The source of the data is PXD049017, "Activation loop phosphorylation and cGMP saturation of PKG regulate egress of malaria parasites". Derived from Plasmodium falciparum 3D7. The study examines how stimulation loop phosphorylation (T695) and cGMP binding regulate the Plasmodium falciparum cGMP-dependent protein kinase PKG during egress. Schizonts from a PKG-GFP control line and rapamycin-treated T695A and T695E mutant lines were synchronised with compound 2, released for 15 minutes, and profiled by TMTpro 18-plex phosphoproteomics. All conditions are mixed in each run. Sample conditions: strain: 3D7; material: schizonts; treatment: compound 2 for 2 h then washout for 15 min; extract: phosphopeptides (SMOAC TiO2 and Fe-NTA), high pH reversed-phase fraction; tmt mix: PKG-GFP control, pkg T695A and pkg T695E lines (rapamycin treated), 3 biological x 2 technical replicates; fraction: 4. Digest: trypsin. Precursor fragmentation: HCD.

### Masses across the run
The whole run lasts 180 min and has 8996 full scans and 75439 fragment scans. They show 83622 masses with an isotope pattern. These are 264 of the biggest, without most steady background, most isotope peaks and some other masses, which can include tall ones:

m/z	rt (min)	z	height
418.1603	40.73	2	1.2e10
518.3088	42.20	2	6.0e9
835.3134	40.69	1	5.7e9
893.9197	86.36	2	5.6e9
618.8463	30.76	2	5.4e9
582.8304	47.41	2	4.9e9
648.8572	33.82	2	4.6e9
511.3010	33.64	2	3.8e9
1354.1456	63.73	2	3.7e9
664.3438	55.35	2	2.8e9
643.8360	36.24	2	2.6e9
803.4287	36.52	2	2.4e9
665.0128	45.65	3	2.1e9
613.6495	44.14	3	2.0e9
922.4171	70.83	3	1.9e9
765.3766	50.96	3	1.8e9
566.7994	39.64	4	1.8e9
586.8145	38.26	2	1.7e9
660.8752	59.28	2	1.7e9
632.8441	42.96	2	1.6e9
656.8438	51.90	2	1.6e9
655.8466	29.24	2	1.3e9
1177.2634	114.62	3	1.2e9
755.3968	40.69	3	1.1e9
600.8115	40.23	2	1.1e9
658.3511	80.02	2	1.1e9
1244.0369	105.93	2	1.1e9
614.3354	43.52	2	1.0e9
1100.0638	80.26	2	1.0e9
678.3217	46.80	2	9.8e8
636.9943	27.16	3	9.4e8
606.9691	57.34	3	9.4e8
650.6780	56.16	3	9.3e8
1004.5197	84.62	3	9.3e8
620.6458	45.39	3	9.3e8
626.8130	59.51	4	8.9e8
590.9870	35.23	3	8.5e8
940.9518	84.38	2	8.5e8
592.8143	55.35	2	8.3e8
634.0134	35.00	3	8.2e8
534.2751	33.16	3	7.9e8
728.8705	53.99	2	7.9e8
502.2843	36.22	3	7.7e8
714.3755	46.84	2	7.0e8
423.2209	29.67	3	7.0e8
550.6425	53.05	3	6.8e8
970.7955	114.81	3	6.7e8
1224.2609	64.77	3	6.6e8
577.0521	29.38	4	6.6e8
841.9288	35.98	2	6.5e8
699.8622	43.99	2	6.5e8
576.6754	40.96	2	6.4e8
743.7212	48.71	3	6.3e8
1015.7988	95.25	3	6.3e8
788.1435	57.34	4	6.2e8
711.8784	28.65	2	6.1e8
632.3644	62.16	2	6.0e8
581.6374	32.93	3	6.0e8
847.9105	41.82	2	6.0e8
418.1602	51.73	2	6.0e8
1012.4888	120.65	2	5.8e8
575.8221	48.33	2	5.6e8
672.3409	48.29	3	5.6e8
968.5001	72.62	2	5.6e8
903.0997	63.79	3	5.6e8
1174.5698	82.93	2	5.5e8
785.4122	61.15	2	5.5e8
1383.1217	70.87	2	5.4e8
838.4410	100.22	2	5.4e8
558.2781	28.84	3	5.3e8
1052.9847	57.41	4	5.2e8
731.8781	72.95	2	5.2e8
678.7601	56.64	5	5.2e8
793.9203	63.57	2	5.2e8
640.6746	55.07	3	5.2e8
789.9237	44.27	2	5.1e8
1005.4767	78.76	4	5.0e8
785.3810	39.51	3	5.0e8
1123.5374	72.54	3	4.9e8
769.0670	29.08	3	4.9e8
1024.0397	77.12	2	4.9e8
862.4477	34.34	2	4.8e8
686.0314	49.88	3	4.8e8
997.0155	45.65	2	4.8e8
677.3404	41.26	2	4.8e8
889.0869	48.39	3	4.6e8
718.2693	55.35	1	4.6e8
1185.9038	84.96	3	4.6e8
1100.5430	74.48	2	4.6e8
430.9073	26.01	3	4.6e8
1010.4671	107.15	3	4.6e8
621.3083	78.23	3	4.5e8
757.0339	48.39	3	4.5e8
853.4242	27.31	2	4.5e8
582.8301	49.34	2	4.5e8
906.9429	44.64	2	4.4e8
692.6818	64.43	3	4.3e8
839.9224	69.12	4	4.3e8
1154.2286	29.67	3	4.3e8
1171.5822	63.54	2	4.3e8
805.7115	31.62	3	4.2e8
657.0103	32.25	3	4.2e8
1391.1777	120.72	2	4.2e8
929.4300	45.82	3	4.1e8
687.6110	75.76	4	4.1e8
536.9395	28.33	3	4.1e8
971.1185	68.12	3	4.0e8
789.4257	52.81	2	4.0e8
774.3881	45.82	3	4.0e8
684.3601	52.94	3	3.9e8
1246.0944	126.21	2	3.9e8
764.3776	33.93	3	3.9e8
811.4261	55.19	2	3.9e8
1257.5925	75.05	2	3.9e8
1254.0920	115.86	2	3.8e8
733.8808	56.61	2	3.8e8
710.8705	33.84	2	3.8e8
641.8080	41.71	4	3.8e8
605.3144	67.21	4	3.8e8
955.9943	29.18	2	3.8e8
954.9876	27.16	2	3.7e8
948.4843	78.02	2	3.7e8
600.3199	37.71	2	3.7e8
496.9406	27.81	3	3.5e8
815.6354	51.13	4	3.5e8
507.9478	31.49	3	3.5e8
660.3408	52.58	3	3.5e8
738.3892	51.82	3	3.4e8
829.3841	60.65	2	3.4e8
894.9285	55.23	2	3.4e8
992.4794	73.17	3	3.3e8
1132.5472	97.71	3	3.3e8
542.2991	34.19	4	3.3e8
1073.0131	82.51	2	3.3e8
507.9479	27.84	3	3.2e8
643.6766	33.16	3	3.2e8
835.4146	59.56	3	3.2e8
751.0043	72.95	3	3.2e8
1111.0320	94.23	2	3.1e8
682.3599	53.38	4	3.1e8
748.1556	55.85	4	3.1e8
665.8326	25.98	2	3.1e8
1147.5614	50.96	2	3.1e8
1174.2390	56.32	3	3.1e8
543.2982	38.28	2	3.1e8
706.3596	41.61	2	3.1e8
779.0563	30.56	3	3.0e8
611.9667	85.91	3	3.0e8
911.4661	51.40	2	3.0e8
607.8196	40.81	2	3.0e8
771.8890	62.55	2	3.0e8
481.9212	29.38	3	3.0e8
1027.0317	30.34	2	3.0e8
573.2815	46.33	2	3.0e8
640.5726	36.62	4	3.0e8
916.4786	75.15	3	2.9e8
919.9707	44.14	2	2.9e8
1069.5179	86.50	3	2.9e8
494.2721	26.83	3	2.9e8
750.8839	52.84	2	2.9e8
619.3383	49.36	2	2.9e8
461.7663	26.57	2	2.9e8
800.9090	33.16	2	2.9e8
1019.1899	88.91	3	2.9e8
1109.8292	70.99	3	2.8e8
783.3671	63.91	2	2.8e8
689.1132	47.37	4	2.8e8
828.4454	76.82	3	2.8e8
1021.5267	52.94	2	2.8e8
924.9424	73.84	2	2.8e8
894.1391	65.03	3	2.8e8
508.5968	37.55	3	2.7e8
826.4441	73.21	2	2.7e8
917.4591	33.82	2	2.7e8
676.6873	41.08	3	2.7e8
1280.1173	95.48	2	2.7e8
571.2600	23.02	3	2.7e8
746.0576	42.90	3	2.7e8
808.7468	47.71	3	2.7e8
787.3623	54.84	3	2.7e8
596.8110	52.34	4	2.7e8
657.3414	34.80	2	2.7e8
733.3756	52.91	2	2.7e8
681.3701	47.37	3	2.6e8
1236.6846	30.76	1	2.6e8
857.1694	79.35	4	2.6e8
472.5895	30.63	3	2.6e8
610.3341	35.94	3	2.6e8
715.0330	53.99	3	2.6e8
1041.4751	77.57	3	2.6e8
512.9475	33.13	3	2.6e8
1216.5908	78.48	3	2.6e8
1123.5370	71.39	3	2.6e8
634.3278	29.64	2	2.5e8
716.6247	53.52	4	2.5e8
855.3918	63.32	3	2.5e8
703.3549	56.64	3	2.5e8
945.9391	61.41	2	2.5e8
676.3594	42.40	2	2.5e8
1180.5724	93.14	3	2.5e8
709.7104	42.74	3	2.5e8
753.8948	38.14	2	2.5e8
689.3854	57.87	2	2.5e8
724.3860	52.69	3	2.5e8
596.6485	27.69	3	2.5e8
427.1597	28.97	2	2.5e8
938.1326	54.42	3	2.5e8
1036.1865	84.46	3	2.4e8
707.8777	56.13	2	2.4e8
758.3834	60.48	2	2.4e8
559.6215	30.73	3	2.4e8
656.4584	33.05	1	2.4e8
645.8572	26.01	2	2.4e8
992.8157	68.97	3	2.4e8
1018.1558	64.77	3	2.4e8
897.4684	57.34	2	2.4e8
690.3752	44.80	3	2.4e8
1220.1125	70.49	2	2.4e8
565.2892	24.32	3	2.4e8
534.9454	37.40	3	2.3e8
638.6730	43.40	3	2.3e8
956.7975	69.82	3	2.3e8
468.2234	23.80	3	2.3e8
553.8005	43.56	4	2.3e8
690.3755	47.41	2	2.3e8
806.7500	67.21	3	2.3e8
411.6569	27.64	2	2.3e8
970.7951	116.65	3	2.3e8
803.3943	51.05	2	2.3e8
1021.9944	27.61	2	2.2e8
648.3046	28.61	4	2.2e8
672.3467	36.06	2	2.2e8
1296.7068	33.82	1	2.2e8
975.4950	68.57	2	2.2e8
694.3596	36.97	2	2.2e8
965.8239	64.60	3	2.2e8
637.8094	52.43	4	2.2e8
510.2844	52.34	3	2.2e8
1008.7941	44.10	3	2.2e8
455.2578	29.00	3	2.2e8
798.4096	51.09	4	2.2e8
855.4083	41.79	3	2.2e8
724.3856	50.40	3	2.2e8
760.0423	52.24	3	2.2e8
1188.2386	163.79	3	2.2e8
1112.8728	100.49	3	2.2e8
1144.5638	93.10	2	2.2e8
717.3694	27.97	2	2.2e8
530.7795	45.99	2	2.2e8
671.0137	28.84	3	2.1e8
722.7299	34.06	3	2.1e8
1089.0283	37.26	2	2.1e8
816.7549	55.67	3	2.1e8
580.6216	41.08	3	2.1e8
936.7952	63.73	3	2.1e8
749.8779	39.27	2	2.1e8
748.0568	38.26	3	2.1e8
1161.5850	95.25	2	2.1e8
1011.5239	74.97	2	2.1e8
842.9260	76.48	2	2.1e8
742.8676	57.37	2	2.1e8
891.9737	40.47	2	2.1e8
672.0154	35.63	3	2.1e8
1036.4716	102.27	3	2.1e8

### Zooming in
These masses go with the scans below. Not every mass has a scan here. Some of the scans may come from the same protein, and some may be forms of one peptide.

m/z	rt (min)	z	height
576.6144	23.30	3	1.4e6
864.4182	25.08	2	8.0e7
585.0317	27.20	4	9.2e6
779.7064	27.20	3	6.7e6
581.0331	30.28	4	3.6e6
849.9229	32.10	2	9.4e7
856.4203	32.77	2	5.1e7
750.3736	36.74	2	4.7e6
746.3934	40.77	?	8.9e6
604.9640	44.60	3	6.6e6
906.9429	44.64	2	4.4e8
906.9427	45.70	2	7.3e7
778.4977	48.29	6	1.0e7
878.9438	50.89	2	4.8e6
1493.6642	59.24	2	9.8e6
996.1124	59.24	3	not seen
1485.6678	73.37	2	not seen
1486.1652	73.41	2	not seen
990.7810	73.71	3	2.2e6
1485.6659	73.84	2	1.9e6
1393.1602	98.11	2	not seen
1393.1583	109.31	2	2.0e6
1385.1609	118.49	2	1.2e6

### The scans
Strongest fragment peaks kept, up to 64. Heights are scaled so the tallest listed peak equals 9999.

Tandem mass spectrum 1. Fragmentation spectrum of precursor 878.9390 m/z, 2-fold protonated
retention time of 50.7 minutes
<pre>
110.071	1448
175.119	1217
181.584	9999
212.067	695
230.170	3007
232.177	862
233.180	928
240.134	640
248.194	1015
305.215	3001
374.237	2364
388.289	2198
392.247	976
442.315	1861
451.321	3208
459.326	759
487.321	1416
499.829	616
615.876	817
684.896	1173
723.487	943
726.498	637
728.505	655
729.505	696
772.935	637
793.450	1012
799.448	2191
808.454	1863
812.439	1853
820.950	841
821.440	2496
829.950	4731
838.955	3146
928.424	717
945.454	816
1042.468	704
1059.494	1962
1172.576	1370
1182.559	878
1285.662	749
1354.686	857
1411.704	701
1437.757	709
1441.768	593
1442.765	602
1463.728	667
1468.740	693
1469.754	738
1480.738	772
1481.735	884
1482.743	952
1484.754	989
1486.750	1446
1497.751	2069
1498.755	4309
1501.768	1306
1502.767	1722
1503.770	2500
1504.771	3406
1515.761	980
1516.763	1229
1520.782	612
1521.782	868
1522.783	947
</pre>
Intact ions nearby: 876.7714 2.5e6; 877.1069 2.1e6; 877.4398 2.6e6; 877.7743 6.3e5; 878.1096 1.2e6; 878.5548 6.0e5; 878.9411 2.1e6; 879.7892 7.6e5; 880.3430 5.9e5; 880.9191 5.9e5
Peak labels:
  175.119 y1 +R
  945.454 y8
  1059.494 y9 +N
  1172.576 y10 +I
  1285.662 y11 +I
  928.424 y8-17
  1042.468 y9-17
  487.321 b2-98
  829.950 precursor-98^2
  305.215 whole tag
Sequence: [TMTpro]-S[Phospho]IINNNSNNNIR (prob. 90%)

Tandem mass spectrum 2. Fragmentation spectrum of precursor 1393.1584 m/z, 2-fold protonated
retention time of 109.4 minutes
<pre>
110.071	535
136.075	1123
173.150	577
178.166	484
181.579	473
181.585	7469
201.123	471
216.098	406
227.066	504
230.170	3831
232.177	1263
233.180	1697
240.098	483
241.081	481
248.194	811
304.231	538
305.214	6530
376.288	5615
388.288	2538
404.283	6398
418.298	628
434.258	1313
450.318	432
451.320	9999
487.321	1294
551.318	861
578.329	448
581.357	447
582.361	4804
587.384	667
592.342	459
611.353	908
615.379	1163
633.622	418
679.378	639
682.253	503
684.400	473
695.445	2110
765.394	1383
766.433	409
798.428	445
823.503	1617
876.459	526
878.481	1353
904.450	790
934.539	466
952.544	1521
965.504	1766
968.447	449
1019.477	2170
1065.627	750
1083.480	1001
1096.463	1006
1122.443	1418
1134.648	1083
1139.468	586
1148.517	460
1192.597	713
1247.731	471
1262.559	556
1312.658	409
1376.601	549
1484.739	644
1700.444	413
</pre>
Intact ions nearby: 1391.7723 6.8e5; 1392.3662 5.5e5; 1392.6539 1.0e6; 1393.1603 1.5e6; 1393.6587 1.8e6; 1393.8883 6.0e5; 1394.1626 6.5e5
Peak labels:
  451.320 y1 +K[TMTpro]
  582.361 y2 +M
  695.445 y3 +I
  823.503 y4 +Q
  952.544 y5 +E
  1065.627 y6 +I
  404.283 b1 +[TMTpro]-V
  551.318 b2 +M[Oxidation]
  679.378 b3 +Q
  968.447 b5 +C[Carbamidomethyl]E
  1083.480 b6 +D
  934.539 y5-18
  1134.648 y7-98
  1247.731 y8-98
  487.321 b2-64
  615.379 b3-64
  904.450 b5-64
  1019.477 b6-64
  1148.517 b7-64
  1262.559 b8-64
  1376.601 b9-64
  376.288 a1
  305.214 whole tag
Sequence: [TMTpro]-VM[Oxidation]QC[Carbamidomethyl]EDENNLS[Phospho]IEQIMK[TMTpro] (prob. 99%)

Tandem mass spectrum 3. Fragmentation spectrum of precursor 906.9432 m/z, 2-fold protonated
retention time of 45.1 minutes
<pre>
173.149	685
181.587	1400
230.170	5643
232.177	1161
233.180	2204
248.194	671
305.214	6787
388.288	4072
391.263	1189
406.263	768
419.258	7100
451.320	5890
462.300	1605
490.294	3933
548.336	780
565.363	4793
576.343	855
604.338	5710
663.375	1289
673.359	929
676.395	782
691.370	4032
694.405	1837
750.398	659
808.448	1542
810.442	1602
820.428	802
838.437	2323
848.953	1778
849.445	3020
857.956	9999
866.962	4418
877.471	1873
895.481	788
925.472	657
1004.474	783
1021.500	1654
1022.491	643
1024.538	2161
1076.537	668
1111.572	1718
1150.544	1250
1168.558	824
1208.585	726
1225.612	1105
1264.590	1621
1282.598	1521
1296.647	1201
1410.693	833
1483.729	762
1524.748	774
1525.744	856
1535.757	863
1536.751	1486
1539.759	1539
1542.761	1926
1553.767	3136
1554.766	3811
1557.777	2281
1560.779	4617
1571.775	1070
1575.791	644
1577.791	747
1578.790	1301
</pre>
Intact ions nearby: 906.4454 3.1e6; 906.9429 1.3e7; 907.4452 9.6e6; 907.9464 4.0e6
Peak labels:
  451.320 y1 +K[TMTpro]
  565.363 y2 +N
  694.405 y3 +E
  808.448 y4 +N
  419.258 b1 +[TMTpro]-N
  490.294 b2 +A
  604.338 b3 +N
  691.370 b4 +S
  838.437 b5 +F
  548.336 y2-17
  676.395 y3-18
  877.471 y5-98
  1024.538 y6-98
  1111.572 y7-98
  1225.612 y8-98
  1296.647 y9-98
  673.359 b4-18
  820.428 b5-18
  1021.500 b7-98
  1150.544 b8-98
  1264.590 b9-98
  391.263 a1
  462.300 a2
  576.343 a3
  663.375 a4
  810.442 a5
  857.956 precursor-98^2
  305.214 whole tag
Sequence: [TMTpro]-NANSFS[Phospho]NENK[TMTpro] (prob. 99%)

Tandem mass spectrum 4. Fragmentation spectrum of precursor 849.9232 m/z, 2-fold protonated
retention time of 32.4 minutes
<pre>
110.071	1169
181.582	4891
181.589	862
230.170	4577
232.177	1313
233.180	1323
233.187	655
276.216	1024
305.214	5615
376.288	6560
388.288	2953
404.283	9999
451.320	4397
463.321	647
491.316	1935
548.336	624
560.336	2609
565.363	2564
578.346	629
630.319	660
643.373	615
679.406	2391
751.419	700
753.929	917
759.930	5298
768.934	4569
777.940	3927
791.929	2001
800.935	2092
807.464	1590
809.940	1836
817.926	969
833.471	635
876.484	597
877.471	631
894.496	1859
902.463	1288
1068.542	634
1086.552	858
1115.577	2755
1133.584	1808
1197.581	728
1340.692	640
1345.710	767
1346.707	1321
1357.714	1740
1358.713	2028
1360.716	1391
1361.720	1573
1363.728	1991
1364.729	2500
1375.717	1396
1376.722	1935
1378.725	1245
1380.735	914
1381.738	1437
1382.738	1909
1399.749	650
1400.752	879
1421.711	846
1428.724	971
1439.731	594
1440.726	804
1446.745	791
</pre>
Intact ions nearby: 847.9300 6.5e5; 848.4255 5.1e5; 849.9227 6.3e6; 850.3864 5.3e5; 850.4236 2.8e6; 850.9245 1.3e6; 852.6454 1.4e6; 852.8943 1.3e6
Peak labels:
  451.320 y1 +K[TMTpro]
  565.363 y2 +N
  679.406 y3 +N
  807.464 y4 +Q
  894.496 y5 +S
  404.283 b1 +[TMTpro]-V
  491.316 b2 +S
  548.336 y2-17
  876.484 y5-18
  877.471 y5-17
  1197.581 y8-98
  560.336 b3-98
  376.288 a1
  463.321 a2
  630.319 a3
  800.935 precursor-98^2
  817.926 precursor-64^2
  305.214 whole tag
Sequence: [TMTpro]-VSS[Phospho]M[Oxidation]SQNNK[TMTpro] (prob. 75%) or [TMTpro]-VSSM[Oxidation]S[Phospho]QNNK[TMTpro] (prob. 25%)
These differ only in where the modification sits.

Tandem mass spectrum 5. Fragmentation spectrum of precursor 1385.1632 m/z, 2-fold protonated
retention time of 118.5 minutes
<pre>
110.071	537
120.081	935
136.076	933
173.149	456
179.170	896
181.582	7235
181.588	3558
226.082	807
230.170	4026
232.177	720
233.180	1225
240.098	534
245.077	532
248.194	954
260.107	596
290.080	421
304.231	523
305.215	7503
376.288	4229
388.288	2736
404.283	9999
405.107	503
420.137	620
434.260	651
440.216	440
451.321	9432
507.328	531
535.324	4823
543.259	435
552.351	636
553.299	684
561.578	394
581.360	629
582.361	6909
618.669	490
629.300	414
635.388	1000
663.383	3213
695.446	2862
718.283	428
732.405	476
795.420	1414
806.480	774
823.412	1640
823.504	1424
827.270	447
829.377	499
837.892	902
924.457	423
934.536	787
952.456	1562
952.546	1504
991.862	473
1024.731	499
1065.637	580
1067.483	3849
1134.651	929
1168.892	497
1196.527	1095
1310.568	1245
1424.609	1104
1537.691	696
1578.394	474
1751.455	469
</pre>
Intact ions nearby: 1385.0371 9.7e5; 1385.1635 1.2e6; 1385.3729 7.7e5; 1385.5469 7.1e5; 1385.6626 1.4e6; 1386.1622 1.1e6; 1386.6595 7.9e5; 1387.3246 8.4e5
Compared with scan 2, the neutral mass is about 15.99 Da lighter. The peaks in common include that scan's b1, y1, y2, y3, y4, y5 and y6. Moved by the same mass: that scan's b2 to 535.324, b3 to 663.383, b5 to 952.456, b6 to 1067.483.
Peak labels:
  451.321 y1 +K[TMTpro]
  582.361 y2 +M
  695.446 y3 +I
  823.504 y4 +Q
  952.546 y5 +E
  1065.637 y6 +I
  404.283 b1 +[TMTpro]-V
  535.324 b2 +M
  663.383 b3 +Q
  823.412 b4 +C[Carbamidomethyl]
  952.456 b5 +E
  1067.483 b6 +D
  1196.527 b7 +E
  1310.568 b8 +N
  1424.609 b9 +N
  1537.691 b10 +L
  806.480 y4-17
  934.536 y5-18
  1134.651 y7-98
  376.288 a1
  507.328 a2
  635.388 a3
  795.420 a4
  924.457 a5
  245.077 ED internal
  260.107 MQ internal
  290.080 C[Carbamidomethyl]E internal
  405.107 C[Carbamidomethyl]ED internal
  420.137 MQC[Carbamidomethyl] internal
  305.215 whole tag
Sequence: [TMTpro]-VMQC[Carbamidomethyl]EDENNLS[Phospho]IEQIMK[TMTpro] (prob. 99%)

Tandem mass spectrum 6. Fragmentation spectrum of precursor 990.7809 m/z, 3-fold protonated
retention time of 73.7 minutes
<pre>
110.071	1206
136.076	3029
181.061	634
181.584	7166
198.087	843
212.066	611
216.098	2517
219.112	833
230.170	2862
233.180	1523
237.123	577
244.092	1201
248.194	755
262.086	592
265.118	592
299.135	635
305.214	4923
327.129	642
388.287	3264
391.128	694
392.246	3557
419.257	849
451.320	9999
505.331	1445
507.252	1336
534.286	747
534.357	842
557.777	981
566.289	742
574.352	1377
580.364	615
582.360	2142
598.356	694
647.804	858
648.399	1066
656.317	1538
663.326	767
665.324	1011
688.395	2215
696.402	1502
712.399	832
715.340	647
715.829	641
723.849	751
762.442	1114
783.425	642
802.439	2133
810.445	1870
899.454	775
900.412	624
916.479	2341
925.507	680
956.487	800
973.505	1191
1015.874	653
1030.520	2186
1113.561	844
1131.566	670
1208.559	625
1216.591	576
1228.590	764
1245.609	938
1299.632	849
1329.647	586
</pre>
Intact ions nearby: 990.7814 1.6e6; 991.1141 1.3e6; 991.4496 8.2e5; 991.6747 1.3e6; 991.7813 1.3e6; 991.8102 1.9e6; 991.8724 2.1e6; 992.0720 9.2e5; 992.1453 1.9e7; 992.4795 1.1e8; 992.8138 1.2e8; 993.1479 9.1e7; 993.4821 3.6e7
Peak labels:
  451.320 y1 +K[TMTpro]
  582.360 y2 +M
  696.402 y3 +N
  810.445 y4 +N
  973.505 y5 +Y
  1216.591 y7 +NE
  392.246 b1 +[TMTpro]-S
  505.331 b2 +I
  900.412 b5 +S[Phospho]NN
  956.487 y5-17
  1299.632 y8-64
  574.352 b3-98
  688.395 b4-98
  802.439 b5-98
  916.479 b6-98
  1030.520 b7-98
  1131.566 b8-98
  1245.609 b9-98
  198.087 NT-18 internal
  216.098 NT internal
  237.123 TY-28 internal
  244.092 NE internal
  262.086 M[Oxidation]N internal
  265.118 TY internal
  391.128 M[Oxidation]NE internal
  136.076 imm(Y)
  305.214 whole tag
Sequence: [TMTpro]-SIS[Phospho]NNNNTNTYM[Oxidation]NEYNNMK[TMTpro] (prob. 99%)

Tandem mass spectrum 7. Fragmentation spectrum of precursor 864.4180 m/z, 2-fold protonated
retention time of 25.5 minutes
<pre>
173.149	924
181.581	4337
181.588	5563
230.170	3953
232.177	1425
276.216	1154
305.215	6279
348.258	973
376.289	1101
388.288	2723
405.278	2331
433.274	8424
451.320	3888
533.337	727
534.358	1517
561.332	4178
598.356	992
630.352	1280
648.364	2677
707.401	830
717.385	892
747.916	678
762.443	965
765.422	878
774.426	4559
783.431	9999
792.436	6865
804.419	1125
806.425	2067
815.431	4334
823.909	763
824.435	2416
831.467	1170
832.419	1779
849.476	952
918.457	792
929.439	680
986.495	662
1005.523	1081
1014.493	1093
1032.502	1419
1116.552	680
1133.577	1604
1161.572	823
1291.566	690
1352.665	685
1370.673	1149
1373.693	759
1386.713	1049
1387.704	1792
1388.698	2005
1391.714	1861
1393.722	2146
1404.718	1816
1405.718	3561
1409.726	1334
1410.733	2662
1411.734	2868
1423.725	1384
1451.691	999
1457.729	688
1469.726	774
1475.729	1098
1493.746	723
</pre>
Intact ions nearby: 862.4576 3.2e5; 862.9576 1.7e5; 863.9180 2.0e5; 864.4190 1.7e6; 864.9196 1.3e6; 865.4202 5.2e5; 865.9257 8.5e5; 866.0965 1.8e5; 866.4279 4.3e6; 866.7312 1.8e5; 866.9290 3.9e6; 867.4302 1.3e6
Peak labels:
  451.320 y1 +K[TMTpro]
  598.356 y2 +M[Oxidation]
  433.274 b1 +[TMTpro]-Q
  561.332 b2 +Q
  648.364 b3 +S
  534.358 y2-64
  762.443 y4-64
  849.476 y5-64
  630.352 b3-18
  717.385 b4-98
  804.419 b5-98
  918.457 b6-98
  1032.502 b7-98
  405.278 a1
  533.337 a2
  815.431 precursor-98^2
  832.419 precursor-64^2
  305.215 whole tag
Sequence: [TMTpro]-QQSS[Phospho]SNNM[Oxidation]K[TMTpro] (prob. 60%) or [TMTpro]-QQSSS[Phospho]NNM[Oxidation]K[TMTpro] (prob. 35%)
These differ only in where the modification sits.

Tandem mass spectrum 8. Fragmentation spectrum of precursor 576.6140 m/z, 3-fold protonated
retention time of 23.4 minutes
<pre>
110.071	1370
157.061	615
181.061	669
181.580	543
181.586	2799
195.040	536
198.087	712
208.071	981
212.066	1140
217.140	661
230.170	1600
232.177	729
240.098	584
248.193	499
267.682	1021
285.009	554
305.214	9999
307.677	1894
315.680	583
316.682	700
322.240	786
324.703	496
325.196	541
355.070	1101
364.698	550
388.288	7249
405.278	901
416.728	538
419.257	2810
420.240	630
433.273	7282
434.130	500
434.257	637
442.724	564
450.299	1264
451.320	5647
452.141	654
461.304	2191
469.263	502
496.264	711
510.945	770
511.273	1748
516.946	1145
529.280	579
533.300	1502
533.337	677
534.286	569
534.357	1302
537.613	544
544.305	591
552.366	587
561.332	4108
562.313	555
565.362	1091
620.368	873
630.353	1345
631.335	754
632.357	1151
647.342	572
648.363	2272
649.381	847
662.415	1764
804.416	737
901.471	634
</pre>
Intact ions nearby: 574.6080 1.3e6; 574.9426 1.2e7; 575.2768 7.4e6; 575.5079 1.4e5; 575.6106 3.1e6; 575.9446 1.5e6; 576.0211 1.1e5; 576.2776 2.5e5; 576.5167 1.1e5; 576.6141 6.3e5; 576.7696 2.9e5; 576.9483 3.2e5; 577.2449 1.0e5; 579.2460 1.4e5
Peak labels:
  451.320 y1 +K[TMTpro]
  433.273 b1 +[TMTpro]-Q
  561.332 b2 +Q
  648.363 b3 +S
  534.357 y2-64
  544.305 b2-17
  630.353 b3-18
  631.335 b3-17
  804.416 b5-98
  405.278 a1
  533.337 a2
  620.368 a3
  305.214 whole tag
Sequence: [TMTpro]-QQSS[Phospho]SNNM[Oxidation]K[TMTpro] (prob. 55%) or [TMTpro]-QQSSS[Phospho]NNM[Oxidation]K[TMTpro] (prob. 45%)
These differ only in where the modification sits.

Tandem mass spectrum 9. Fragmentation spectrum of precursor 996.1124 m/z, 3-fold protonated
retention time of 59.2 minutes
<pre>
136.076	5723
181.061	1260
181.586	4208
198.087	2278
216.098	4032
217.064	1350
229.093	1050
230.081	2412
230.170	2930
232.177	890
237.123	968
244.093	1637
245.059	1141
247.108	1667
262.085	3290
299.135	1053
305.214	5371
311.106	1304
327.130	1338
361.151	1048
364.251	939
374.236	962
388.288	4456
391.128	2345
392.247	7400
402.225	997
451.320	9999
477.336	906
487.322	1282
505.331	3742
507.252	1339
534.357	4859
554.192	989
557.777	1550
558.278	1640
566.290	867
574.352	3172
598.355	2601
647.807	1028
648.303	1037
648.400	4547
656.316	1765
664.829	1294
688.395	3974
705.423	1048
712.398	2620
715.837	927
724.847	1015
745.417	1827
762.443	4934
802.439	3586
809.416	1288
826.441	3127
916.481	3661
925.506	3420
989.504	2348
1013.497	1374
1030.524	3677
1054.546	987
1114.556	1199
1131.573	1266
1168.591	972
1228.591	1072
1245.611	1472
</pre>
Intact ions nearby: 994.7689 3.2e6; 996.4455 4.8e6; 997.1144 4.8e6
Relative to scan 6, this peptide measures about 15.99 Da heavier. The peaks in common include that scan's b1, b2 and y1. Moved by the same mass: scan 6's y2 to 598.355, y3 to 712.398, y4 to 826.441, y5 to 989.504.
Peak labels:
  451.320 y1 +K[TMTpro]
  598.355 y2 +M[Oxidation]
  712.398 y3 +N
  826.441 y4 +N
  989.504 y5 +Y
  392.247 b1 +[TMTpro]-S
  505.331 b2 +I
  534.357 y2-64
  648.400 y3-64
  762.443 y4-64
  809.416 y4-17
  925.506 y5-64
  1054.546 y6-64
  1168.591 y7-64
  487.322 b2-18
  574.352 b3-98
  688.395 b4-98
  802.439 b5-98
  916.481 b6-98
  1030.524 b7-98
  1131.573 b8-98
  1245.611 b9-98
  364.251 a1
  477.336 a2
  198.087 NT-18 internal
  216.098 NT internal
  229.093 NN internal
  244.093 NE internal
  262.085 M[Oxidation]N internal
  311.106 YM[Oxidation] internal
  391.128 M[Oxidation]NE internal
  554.192 YM[Oxidation]NE internal
  136.076 imm(Y)
  305.214 whole tag
Sequence: [TMTpro]-SIS[Phospho]NNNNTNTYM[Oxidation]NEYNNM[Oxidation]K[TMTpro] (prob. 99%)

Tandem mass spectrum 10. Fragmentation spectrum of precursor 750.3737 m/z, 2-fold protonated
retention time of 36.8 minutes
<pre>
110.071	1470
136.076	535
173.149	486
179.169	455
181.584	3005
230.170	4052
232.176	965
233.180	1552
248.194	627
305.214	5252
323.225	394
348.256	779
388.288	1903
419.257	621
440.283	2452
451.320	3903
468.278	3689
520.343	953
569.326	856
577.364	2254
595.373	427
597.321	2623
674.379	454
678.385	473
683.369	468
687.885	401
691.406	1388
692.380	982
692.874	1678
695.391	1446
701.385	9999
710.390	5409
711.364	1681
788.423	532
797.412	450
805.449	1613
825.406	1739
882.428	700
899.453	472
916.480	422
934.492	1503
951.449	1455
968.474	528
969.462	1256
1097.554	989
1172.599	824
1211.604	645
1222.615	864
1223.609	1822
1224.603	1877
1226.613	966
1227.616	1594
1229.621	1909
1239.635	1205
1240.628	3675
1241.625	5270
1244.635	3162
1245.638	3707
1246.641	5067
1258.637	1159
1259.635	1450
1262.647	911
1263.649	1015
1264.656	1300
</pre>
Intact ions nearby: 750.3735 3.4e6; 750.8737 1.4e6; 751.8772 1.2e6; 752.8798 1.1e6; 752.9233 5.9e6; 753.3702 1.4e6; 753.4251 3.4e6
Peak labels:
  451.320 y1 +K[TMTpro]
  468.278 b1 +[TMTpro]-Y
  597.321 b2 +E
  711.364 b3 +N
  825.406 b4 +N
  882.428 b5 +G
  520.343 y2-98
  577.364 y3-98
  691.406 y4-98
  805.449 y5-98
  934.492 y6-98
  951.449 b6-98
  440.283 a1
  569.326 a2
  683.369 a3
  797.412 a4
  701.385 precursor-98^2
  136.076 imm(Y)
  305.214 whole tag
Sequence: [TMTpro]-YENNGS[Phospho]K[TMTpro] (prob. 99%)

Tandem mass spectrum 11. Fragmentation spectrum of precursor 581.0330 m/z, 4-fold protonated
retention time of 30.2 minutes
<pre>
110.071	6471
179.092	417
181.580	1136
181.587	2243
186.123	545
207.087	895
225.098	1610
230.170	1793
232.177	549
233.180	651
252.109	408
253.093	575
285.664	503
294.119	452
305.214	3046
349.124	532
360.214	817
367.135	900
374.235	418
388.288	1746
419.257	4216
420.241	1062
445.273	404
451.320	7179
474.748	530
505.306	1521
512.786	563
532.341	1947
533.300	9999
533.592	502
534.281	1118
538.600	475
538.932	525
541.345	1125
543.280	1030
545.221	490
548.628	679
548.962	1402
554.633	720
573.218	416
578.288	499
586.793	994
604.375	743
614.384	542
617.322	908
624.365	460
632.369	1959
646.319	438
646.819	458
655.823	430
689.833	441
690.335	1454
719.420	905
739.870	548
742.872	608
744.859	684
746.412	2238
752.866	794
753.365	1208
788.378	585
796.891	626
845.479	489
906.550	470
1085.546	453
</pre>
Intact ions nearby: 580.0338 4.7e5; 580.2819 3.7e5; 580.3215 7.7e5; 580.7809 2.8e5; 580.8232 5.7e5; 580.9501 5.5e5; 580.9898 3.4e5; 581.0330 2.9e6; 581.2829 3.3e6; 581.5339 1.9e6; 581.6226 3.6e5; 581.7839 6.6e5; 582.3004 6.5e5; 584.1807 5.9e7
Peak labels:
  451.320 y1 +K[TMTpro]
  719.420 y3 +HM
  360.214 y3^2
  474.748 y5^2 +ND
  1085.546 y6 +H
  543.280 y6^2
  586.793 y7^2 +S
  419.257 b1 +[TMTpro]-N
  533.300 b2 +N
  632.369 b3 +V
  746.412 b4 +N
  845.479 b5 +V
  646.319 y8-18^2
  689.833 y9-98^2
  752.866 b11-98^2
  505.306 a2
  604.375 a3
  207.087 HS-18 internal
  225.098 HS internal
  252.109 HN internal
  253.093 DH internal
  367.135 HND internal
  110.071 imm(H)
  305.214 whole tag
  646.819 y8-18^2 isotope
  753.365 b11-98^2 isotope
Sequence: [TMTpro]-NNVNVS[Phospho]HSHNDHMK[TMTpro] (prob. 65%) or [TMTpro]-NNVNVSHS[Phospho]HNDHMK[TMTpro] (prob. 35%)
These differ only in where the modification sits.

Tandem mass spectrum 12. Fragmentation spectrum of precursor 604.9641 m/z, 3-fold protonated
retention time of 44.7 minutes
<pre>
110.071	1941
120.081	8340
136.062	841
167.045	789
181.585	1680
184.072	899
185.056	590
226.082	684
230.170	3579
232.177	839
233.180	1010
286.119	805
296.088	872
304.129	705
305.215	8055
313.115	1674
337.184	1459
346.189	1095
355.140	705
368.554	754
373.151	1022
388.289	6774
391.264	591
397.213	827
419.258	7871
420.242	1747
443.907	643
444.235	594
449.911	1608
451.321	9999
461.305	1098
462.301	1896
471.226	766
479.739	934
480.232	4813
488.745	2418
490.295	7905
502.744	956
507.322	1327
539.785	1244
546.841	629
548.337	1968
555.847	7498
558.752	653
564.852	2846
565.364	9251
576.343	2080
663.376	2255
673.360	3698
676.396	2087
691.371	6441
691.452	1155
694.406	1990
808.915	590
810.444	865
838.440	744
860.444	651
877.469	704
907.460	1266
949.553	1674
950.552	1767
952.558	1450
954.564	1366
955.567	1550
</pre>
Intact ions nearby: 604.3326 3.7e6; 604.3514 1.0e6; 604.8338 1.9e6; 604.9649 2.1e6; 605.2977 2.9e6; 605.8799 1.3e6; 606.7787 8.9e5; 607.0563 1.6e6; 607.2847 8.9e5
The same neutral mass as scan 3, in a different charge state and at about the same time. The peaks in common include scan 3's b1, b2, b4, b5, y1, y2 and y3.
Peak labels:
  451.321 y1 +K[TMTpro]
  565.364 y2 +N
  694.406 y3 +E
  419.258 b1 +[TMTpro]-N
  490.295 b2 +A
  691.371 b4 +NS
  838.440 b5 +F
  548.337 y2-17
  676.396 y3-18
  877.469 y5-98
  673.360 b4-18
  907.460 b6-98
  391.264 a1
  462.301 a2
  576.343 a3
  663.376 a4
  810.444 a5
  120.081 imm(F)
  305.215 whole tag
Sequence: [TMTpro]-NANSFS[Phospho]NENK[TMTpro] (prob. 99%)

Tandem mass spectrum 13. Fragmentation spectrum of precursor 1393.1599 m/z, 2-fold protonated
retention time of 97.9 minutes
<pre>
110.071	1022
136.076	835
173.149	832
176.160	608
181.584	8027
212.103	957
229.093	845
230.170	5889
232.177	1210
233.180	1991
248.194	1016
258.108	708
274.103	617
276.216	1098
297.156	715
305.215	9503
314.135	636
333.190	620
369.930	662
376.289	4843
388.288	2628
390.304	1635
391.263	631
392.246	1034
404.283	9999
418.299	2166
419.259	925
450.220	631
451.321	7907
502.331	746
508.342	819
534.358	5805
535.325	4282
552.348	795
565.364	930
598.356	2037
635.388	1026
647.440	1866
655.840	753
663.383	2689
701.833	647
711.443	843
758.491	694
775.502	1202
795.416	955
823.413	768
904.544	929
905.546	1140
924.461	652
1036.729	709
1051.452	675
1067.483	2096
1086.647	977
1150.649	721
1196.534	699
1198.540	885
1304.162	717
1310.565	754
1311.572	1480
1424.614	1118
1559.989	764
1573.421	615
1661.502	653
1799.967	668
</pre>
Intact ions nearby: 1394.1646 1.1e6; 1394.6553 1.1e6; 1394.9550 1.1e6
Relative to scan 5, the neutral mass is about 15.99 Da heavier. Recurring here: scan 5's b2, b3, b4, b6, b7, b8, b9 and y1. Moved by the same mass: that scan's y2 to 598.356, y3 to 711.443.
Peak labels:
  451.321 y1 +K[TMTpro]
  598.356 y2 +M[Oxidation]
  711.443 y3 +I
  404.283 b1 +[TMTpro]-V
  535.325 b2 +M
  663.383 b3 +Q
  823.413 b4 +C[Carbamidomethyl]
  1067.483 b6 +ED
  1196.534 b7 +E
  1310.565 b8 +N
  1424.614 b9 +N
  534.358 y2-64
  647.440 y3-64
  775.502 y4-64
  904.544 y5-64
  1150.649 y7-98
  376.289 a1
  635.388 a3
  795.416 a4
  305.215 whole tag
Sequence: [TMTpro]-VMQC[Carbamidomethyl]EDENNLS[Phospho]IEQIM[Oxidation]K[TMTpro] (prob. 99%)

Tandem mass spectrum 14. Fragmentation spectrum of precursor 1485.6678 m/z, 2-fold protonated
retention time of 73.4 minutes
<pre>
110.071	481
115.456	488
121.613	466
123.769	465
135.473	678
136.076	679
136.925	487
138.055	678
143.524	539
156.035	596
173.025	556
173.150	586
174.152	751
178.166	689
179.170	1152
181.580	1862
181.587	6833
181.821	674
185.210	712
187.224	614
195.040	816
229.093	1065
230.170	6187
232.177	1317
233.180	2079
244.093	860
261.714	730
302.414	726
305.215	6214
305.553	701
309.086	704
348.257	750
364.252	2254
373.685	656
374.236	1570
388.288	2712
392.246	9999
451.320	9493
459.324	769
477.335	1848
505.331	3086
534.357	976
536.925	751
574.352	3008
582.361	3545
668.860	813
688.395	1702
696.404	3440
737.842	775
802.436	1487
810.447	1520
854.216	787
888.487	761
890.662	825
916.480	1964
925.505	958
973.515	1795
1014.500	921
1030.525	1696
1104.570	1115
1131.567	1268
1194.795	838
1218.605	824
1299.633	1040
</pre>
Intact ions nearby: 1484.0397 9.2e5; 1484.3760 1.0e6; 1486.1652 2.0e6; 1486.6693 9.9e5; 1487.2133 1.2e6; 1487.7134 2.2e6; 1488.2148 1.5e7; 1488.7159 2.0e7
Same neutral mass as scan 6, at another charge and at about the same time. Shared peaks include that scan's b1, b2, y1, y2, y3, y4 and y5.
Peak labels:
  451.320 y1 +K[TMTpro]
  582.361 y2 +M
  696.404 y3 +N
  810.447 y4 +N
  973.515 y5 +Y
  392.246 b1 +[TMTpro]-S
  505.331 b2 +I
  1299.633 y8-64
  574.352 b3-98
  688.395 b4-98
  802.436 b5-98
  916.480 b6-98
  1030.525 b7-98
  1131.567 b8-98
  364.252 a1
  477.335 a2
  229.093 NN internal
  244.093 NE internal
  136.076 imm(Y)
  305.215 whole tag
Sequence: [TMTpro]-SIS[Phospho]NNNNTNTYM[Oxidation]NEYNNMK[TMTpro] (prob. 98%)

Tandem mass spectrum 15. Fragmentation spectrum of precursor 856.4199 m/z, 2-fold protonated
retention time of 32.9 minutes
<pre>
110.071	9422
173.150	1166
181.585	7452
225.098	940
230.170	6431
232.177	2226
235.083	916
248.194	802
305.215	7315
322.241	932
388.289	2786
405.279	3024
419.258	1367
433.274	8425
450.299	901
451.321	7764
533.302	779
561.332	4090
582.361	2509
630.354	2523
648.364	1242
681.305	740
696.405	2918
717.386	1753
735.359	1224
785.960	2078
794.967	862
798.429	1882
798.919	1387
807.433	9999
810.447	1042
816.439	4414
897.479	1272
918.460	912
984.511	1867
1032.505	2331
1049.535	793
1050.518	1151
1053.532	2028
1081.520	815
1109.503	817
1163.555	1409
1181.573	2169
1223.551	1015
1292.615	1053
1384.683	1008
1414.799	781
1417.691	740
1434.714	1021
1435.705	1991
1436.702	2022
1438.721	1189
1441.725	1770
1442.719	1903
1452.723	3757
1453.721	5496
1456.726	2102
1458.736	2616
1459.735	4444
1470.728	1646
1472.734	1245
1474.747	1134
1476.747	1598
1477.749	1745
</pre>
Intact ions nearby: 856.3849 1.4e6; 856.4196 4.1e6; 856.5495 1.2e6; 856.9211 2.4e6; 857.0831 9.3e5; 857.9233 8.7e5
Peak labels:
  451.321 y1 +K[TMTpro]
  582.361 y2 +M
  696.405 y3 +N
  810.447 y4 +N
  897.479 y5 +S
  433.274 b1 +[TMTpro]-Q
  561.332 b2 +Q
  648.364 b3 +S
  1053.532 y7-98
  630.354 b3-18
  717.386 b4-98
  918.460 b6-98
  1032.505 b7-98
  1163.555 b8-98
  405.279 a1
  807.433 precursor-98^2
  305.215 whole tag
Sequence: [TMTpro]-QQSS[Phospho]SNNMK[TMTpro] (prob. 55%) or [TMTpro]-QQS[Phospho]SSNNMK[TMTpro] (prob. 40%)
These differ only in where the modification sits.

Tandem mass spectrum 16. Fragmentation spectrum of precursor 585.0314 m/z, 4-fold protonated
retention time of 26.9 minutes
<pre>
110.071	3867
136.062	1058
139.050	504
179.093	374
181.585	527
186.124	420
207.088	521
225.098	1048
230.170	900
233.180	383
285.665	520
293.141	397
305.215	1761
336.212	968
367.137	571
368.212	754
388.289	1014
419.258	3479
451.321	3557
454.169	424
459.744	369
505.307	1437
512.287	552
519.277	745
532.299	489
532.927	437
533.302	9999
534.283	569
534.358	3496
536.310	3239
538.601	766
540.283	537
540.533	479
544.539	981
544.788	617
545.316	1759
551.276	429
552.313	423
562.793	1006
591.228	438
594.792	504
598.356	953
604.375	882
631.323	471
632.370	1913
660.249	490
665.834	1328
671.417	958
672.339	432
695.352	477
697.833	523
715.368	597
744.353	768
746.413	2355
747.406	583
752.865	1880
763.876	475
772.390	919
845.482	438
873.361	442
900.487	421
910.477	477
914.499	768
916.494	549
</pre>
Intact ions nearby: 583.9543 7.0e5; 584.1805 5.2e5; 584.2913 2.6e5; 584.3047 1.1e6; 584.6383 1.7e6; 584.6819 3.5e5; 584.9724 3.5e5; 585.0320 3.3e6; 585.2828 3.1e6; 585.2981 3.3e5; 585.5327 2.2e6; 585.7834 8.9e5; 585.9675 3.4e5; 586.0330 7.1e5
Peak labels:
  451.321 y1 +K[TMTpro]
  598.356 y2 +M[Oxidation]
  368.212 y3^2 +H
  551.276 y6^2 +HND
  594.792 y7^2 +S
  419.258 b1 +[TMTpro]-N
  533.302 b2 +N
  632.370 b3 +V
  746.413 b4 +N
  845.482 b5 +V
  534.358 y2-64
  671.417 y3-64
  336.212 y3-64^2
  900.487 y5-64
  519.277 y6-64^2
  562.793 y7-64^2
  697.833 y9-98^2
  914.499 b6-98
  695.352 b10-98^2
  752.865 b11-98^2
  505.307 a2
  604.375 a3
  207.088 HS-18 internal
  225.098 HS internal
  367.137 HND internal
  454.169 SHND internal
  110.071 imm(H)
  305.215 whole tag
Sequence: [TMTpro]-NNVNVS[Phospho]HSHNDHM[Oxidation]K[TMTpro] (prob. 90%) or [TMTpro]-NNVNVSHS[Phospho]HNDHM[Oxidation]K[TMTpro] (prob. 10%)
These differ only in where the modification sits.

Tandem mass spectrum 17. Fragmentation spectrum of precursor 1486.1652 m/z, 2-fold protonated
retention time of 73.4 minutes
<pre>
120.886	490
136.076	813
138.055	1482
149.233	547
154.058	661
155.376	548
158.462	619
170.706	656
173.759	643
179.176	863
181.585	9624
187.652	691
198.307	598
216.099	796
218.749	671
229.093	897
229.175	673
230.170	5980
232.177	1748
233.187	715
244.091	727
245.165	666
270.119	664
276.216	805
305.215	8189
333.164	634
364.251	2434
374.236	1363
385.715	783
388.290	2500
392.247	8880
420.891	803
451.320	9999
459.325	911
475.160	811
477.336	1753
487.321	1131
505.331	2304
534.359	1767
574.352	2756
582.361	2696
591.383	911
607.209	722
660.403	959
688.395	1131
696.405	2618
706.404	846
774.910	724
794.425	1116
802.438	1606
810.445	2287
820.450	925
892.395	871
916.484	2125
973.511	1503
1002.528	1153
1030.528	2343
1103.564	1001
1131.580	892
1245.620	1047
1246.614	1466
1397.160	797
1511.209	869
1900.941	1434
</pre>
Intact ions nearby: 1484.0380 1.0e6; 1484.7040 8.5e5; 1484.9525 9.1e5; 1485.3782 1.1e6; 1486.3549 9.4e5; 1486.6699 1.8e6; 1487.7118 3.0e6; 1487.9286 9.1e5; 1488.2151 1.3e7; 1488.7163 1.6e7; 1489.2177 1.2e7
Peak labels:
  451.320 y1 +K[TMTpro]
  582.361 y2 +M
  696.405 y3 +N
  810.445 y4 +N
  973.511 y5 +Y
  392.247 b1 +[TMTpro]-S
  505.331 b2 +I
  487.321 b2-18
  574.352 b3-98
  688.395 b4-98
  802.438 b5-98
  916.484 b6-98
  1030.528 b7-98
  1131.580 b8-98
  1245.620 b9-98
  364.251 a1
  477.336 a2
  216.099 NT internal
  229.093 NN internal
  244.091 NE internal
  136.076 imm(Y)
  305.215 whole tag
  1246.614 b9-98 isotope
Sequence: [TMTpro]-SIS[Phospho]NNNNTNTYM[Oxidation]NEYNNMK[TMTpro] with an M+1 precursor (prob. 95%)

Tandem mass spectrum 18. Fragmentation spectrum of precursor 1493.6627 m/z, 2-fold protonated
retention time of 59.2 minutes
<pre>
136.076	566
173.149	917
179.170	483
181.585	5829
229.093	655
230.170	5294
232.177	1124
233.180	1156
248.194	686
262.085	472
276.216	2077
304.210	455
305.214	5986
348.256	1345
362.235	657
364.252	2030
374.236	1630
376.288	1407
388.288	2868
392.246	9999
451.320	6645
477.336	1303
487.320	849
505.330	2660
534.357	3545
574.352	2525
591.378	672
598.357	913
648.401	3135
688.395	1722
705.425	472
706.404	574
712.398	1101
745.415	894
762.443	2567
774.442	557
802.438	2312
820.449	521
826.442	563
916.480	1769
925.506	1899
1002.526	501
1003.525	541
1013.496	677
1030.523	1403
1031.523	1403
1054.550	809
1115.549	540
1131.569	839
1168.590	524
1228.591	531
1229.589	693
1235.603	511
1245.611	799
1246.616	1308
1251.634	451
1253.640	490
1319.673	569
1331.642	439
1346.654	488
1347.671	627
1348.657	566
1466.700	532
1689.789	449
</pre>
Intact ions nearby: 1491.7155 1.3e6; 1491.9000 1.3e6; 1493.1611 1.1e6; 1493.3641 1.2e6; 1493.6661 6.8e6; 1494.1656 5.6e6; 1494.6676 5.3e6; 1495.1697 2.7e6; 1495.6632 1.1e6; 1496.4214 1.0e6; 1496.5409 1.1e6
Same neutral mass as scan 9, in a different charge state and at about the same time. Recurring here: scan 9's b1, b2, y1, y2, y3 and y4.
Peak labels:
  451.320 y1 +K[TMTpro]
  598.357 y2 +M[Oxidation]
  712.398 y3 +N
  826.442 y4 +N
  392.246 b1 +[TMTpro]-S
  505.330 b2 +I
  534.357 y2-64
  648.401 y3-64
  762.443 y4-64
  925.506 y5-64
  1054.550 y6-64
  1168.590 y7-64
  487.320 b2-18
  574.352 b3-98
  688.395 b4-98
  802.438 b5-98
  916.480 b6-98
  1030.523 b7-98
  1131.569 b8-98
  1245.611 b9-98
  1346.654 b10-98
  364.252 a1
  477.336 a2
  136.076 imm(Y)
  305.214 whole tag
  1031.523 b7-98 isotope
Sequence: [TMTpro]-SIS[Phospho]NNNNTNTYM[Oxidation]NEYNNM[Oxidation]K[TMTpro] (prob. 90%) or [TMTpro]-S[Phospho]ISNNNNTNTYM[Oxidation]NEYNNM[Oxidation]K[TMTpro] (prob. 5%)
These differ only in where the modification sits.

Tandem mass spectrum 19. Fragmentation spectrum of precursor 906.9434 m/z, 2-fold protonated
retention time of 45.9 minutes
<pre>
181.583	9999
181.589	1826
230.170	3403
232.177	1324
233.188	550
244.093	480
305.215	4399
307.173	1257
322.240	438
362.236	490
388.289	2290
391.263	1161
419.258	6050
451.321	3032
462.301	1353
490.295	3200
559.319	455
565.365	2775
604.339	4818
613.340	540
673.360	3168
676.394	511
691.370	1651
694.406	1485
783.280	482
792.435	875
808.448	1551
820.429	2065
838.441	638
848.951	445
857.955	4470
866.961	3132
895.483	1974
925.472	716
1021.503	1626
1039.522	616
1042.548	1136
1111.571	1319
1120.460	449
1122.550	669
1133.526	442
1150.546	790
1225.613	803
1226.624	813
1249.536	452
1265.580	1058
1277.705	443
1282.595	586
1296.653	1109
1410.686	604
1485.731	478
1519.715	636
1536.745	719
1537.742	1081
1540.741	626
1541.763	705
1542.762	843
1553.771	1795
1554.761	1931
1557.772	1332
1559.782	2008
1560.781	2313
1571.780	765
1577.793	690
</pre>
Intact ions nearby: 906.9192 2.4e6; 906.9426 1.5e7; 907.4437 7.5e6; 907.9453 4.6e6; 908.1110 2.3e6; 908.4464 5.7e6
Peak labels:
  451.321 y1 +K[TMTpro]
  565.365 y2 +N
  694.406 y3 +E
  808.448 y4 +N
  419.258 b1 +[TMTpro]-N
  490.295 b2 +A
  604.339 b3 +N
  691.370 b4 +S
  838.441 b5 +F
  676.394 y3-18
  1111.571 y7-98
  1225.613 y8-98
  1296.653 y9-98
  673.360 b4-18
  820.429 b5-18
  1021.503 b7-98
  1150.546 b8-98
  391.263 a1
  462.301 a2
  857.955 precursor-98^2
  244.093 NE internal
  305.215 whole tag
  1226.624 y8-98 isotope
Sequence: [TMTpro]-NANSFS[Phospho]NENK[TMTpro] (prob. 50%) or [TMTpro]-NANS[Phospho]FSNENK[TMTpro] (prob. 50%)
These differ only in where the modification sits.

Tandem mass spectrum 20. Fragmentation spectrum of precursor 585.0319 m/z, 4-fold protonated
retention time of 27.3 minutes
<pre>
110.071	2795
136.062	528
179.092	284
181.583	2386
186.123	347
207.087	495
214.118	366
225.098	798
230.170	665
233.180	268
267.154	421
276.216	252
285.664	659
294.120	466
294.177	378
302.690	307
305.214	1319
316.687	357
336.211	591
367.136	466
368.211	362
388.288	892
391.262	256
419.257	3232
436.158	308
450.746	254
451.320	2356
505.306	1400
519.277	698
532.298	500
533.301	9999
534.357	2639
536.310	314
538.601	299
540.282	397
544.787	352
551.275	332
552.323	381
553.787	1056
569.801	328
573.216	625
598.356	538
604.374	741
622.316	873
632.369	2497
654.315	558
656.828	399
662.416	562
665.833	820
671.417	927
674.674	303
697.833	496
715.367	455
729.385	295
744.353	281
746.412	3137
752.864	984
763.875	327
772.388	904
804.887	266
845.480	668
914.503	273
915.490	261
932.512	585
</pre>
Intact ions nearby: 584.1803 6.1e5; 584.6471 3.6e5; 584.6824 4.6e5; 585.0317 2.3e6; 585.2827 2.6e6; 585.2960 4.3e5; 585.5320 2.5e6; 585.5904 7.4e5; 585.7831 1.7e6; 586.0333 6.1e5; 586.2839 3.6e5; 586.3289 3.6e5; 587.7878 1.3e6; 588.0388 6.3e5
The same precursor as scan 16 and at about the same time. A modification may sit on another residue here, which would move the fragments between the two sites. Recurring here: that scan's b2, b3, b4, b5, y1, y2, y3^2 and y6^2.
Peak labels:
  451.320 y1 +K[TMTpro]
  598.356 y2 +M[Oxidation]
  368.211 y3^2 +H
  551.275 y6^2 +HND
  419.257 b1 +[TMTpro]-N
  533.301 b2 +N
  632.369 b3 +V
  746.412 b4 +N
  845.480 b5 +V
  932.512 b6 +S
  534.357 y2-64
  671.417 y3-64
  336.211 y3-64^2
  519.277 y6-64^2
  654.315 y8-98^2
  697.833 y9-98^2
  729.385 b4-17
  914.503 b6-18
  915.490 b6-17
  569.801 b8-98^2
  752.864 b11-98^2
  391.262 a1
  505.306 a2
  604.374 a3
  186.123 NV-28 internal
  207.087 SH-18 internal
  214.118 NV internal
  225.098 SH internal
  367.136 HND internal
  110.071 imm(H)
  305.214 whole tag
Sequence: [TMTpro]-NNVNVSHS[Phospho]HNDHM[Oxidation]K[TMTpro] (prob. 98%)

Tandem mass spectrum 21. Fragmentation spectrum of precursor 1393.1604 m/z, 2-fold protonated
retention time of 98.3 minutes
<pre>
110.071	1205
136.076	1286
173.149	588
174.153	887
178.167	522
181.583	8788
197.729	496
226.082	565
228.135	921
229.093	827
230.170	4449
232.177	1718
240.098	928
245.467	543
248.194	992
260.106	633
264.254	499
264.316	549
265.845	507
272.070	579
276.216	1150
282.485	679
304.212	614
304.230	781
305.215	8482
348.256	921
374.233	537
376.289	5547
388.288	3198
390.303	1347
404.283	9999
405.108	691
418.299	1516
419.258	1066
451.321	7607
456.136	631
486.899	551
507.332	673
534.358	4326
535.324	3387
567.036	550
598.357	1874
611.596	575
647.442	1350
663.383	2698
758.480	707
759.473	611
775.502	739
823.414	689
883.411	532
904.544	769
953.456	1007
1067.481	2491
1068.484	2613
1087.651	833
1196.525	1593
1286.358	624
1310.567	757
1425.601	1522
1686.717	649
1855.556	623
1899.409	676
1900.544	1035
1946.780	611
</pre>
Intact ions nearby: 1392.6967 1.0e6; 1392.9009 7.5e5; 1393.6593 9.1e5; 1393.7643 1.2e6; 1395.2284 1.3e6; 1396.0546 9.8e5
Same precursor as scan 13 and at about the same time. The peaks in common include that scan's b2, b3, b4, b6, b7, b8, y1 and y2.
Peak labels:
  451.321 y1 +K[TMTpro]
  598.357 y2 +M[Oxidation]
  404.283 b1 +[TMTpro]-V
  535.324 b2 +M
  663.383 b3 +Q
  823.414 b4 +C[Carbamidomethyl]
  1067.481 b6 +ED
  1196.525 b7 +E
  1310.567 b8 +N
  534.358 y2-64
  647.442 y3-64
  775.502 y4-64
  904.544 y5-64
  376.289 a1
  507.332 a2
  405.108 C[Carbamidomethyl]ED internal
  305.215 whole tag
  1068.484 b6 isotope
Sequence: [TMTpro]-VMQC[Carbamidomethyl]EDENNLS[Phospho]IEQIM[Oxidation]K[TMTpro] (prob. 99%)

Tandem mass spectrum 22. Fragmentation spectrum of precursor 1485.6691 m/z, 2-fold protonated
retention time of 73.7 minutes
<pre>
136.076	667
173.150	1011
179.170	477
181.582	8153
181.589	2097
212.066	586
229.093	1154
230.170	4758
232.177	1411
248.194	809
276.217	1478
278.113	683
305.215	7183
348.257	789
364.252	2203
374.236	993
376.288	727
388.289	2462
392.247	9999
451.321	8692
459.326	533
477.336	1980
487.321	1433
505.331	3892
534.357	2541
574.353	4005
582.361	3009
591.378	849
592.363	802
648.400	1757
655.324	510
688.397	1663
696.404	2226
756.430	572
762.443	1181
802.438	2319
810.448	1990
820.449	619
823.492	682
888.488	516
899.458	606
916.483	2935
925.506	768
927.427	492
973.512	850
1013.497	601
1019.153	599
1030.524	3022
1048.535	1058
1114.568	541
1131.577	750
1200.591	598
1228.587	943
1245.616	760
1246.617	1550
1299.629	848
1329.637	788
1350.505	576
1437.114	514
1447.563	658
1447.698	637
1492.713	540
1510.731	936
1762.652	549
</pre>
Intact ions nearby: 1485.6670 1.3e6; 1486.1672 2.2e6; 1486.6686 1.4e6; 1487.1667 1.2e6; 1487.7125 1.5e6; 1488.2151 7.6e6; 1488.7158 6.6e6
The same precursor as scan 14 and at about the same time. Shared peaks include scan 14's b1, b2, y1, y2, y3, y4 and y5.
Peak labels:
  451.321 y1 +K[TMTpro]
  582.361 y2 +M
  696.404 y3 +N
  810.448 y4 +N
  973.512 y5 +Y
  392.247 b1 +[TMTpro]-S
  505.331 b2 +I
  1299.629 y8-64
  487.321 b2-18
  574.353 b3-98
  688.397 b4-98
  802.438 b5-98
  916.483 b6-98
  1030.524 b7-98
  1131.577 b8-98
  1245.616 b9-98
  364.252 a1
  477.336 a2
  229.093 NN internal
  278.113 YN internal
  136.076 imm(Y)
  305.215 whole tag
Sequence: [TMTpro]-SIS[Phospho]NNNNTNTYM[Oxidation]NEYNNMK[TMTpro] (prob. 80%) or [TMTpro]-SISNNNNT[Phospho]NTYM[Oxidation]NEYNNMK[TMTpro] (prob. 10%) or [TMTpro]-S[Phospho]ISNNNNTNTYM[Oxidation]NEYNNMK[TMTpro] (prob. 5%)
These differ only in where the modification sits.

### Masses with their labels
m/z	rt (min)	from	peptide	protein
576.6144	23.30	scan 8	[TMTpro]-QQSS[Phospho]SNNM[Oxidation]K[TMTpro] (site uncertain)	Uncharacterized protein (Q8IJP6)
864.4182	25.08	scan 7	[TMTpro]-QQSS[Phospho]SNNM[Oxidation]K[TMTpro] (site uncertain)	Uncharacterized protein (Q8IJP6)
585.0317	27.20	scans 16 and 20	[TMTpro]-NNVNVSHS[Phospho]HNDHM[Oxidation]K[TMTpro]	Uncharacterized protein (Q8IJP6)
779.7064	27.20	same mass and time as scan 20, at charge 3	[TMTpro]-NNVNVSHS[Phospho]HNDHM[Oxidation]K[TMTpro]	Uncharacterized protein (Q8IJP6)
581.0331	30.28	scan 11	[TMTpro]-NNVNVS[Phospho]HSHNDHMK[TMTpro] (site uncertain)	Uncharacterized protein (Q8IJP6)
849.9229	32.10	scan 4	[TMTpro]-VSS[Phospho]M[Oxidation]SQNNK[TMTpro] (site uncertain)	Uncharacterized protein (Q8IJP6)
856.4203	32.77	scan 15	[TMTpro]-QQSS[Phospho]SNNMK[TMTpro] (site uncertain)	Uncharacterized protein (Q8IJP6)
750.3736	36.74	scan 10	[TMTpro]-YENNGS[Phospho]K[TMTpro]	Uncharacterized protein (C0H5J3)
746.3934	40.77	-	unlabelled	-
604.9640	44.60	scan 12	[TMTpro]-NANSFS[Phospho]NENK[TMTpro]	Uncharacterized protein (Q8IJP6)
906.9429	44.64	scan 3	[TMTpro]-NANSFS[Phospho]NENK[TMTpro]	Uncharacterized protein (Q8IJP6)
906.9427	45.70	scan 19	[TMTpro]-NANSFS[Phospho]NENK[TMTpro] (site uncertain)	Uncharacterized protein (Q8IJP6)
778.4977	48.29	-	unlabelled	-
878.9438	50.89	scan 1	[TMTpro]-S[Phospho]IINNNSNNNIR	Uncharacterized protein (C0H5J3)
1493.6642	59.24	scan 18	[TMTpro]-SIS[Phospho]NNNNTNTYM[Oxidation]NEYNNM[Oxidation]K[TMTpro] (site uncertain)	Uncharacterized protein (Q8IJP6)
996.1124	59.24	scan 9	[TMTpro]-SIS[Phospho]NNNNTNTYM[Oxidation]NEYNNM[Oxidation]K[TMTpro]	Uncharacterized protein (Q8IJP6)
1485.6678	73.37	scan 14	[TMTpro]-SIS[Phospho]NNNNTNTYM[Oxidation]NEYNNMK[TMTpro]	Uncharacterized protein (Q8IJP6)
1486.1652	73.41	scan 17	[TMTpro]-SIS[Phospho]NNNNTNTYM[Oxidation]NEYNNMK[TMTpro] with an M+1 precursor	Uncharacterized protein (Q8IJP6)
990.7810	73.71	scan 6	[TMTpro]-SIS[Phospho]NNNNTNTYM[Oxidation]NEYNNMK[TMTpro]	Uncharacterized protein (Q8IJP6)
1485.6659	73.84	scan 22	[TMTpro]-SIS[Phospho]NNNNTNTYM[Oxidation]NEYNNMK[TMTpro] (site uncertain)	Uncharacterized protein (Q8IJP6)
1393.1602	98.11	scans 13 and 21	[TMTpro]-VMQC[Carbamidomethyl]EDENNLS[Phospho]IEQIM[Oxidation]K[TMTpro]	Uncharacterized protein (Q8IJP6)
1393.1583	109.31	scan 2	[TMTpro]-VM[Oxidation]QC[Carbamidomethyl]EDENNLS[Phospho]IEQIMK[TMTpro]	Uncharacterized protein (Q8IJP6)
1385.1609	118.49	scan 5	[TMTpro]-VMQC[Carbamidomethyl]EDENNLS[Phospho]IEQIMK[TMTpro]	Uncharacterized protein (Q8IJP6)

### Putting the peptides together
- Scans 1 and 10: 2 peptides of Uncharacterized protein (PF3D7_1359700, C0H5J3). These scans cover residues 1031-1042 and 2670-2676 of its 3698 residues.
- Scans 2, 3, 4, 5, 6, 7, 8, 9, 11, 12, 13, 14, 15, 16, 17, 18, 19, 20, 21 and 22: 6 peptides of Uncharacterized protein (PF3D7_1014900, Q8IJP6). These scans cover residues 1870-1883, 2009-2018, 2026-2034, 2046-2064 and 2193-2218 of its 2279 residues.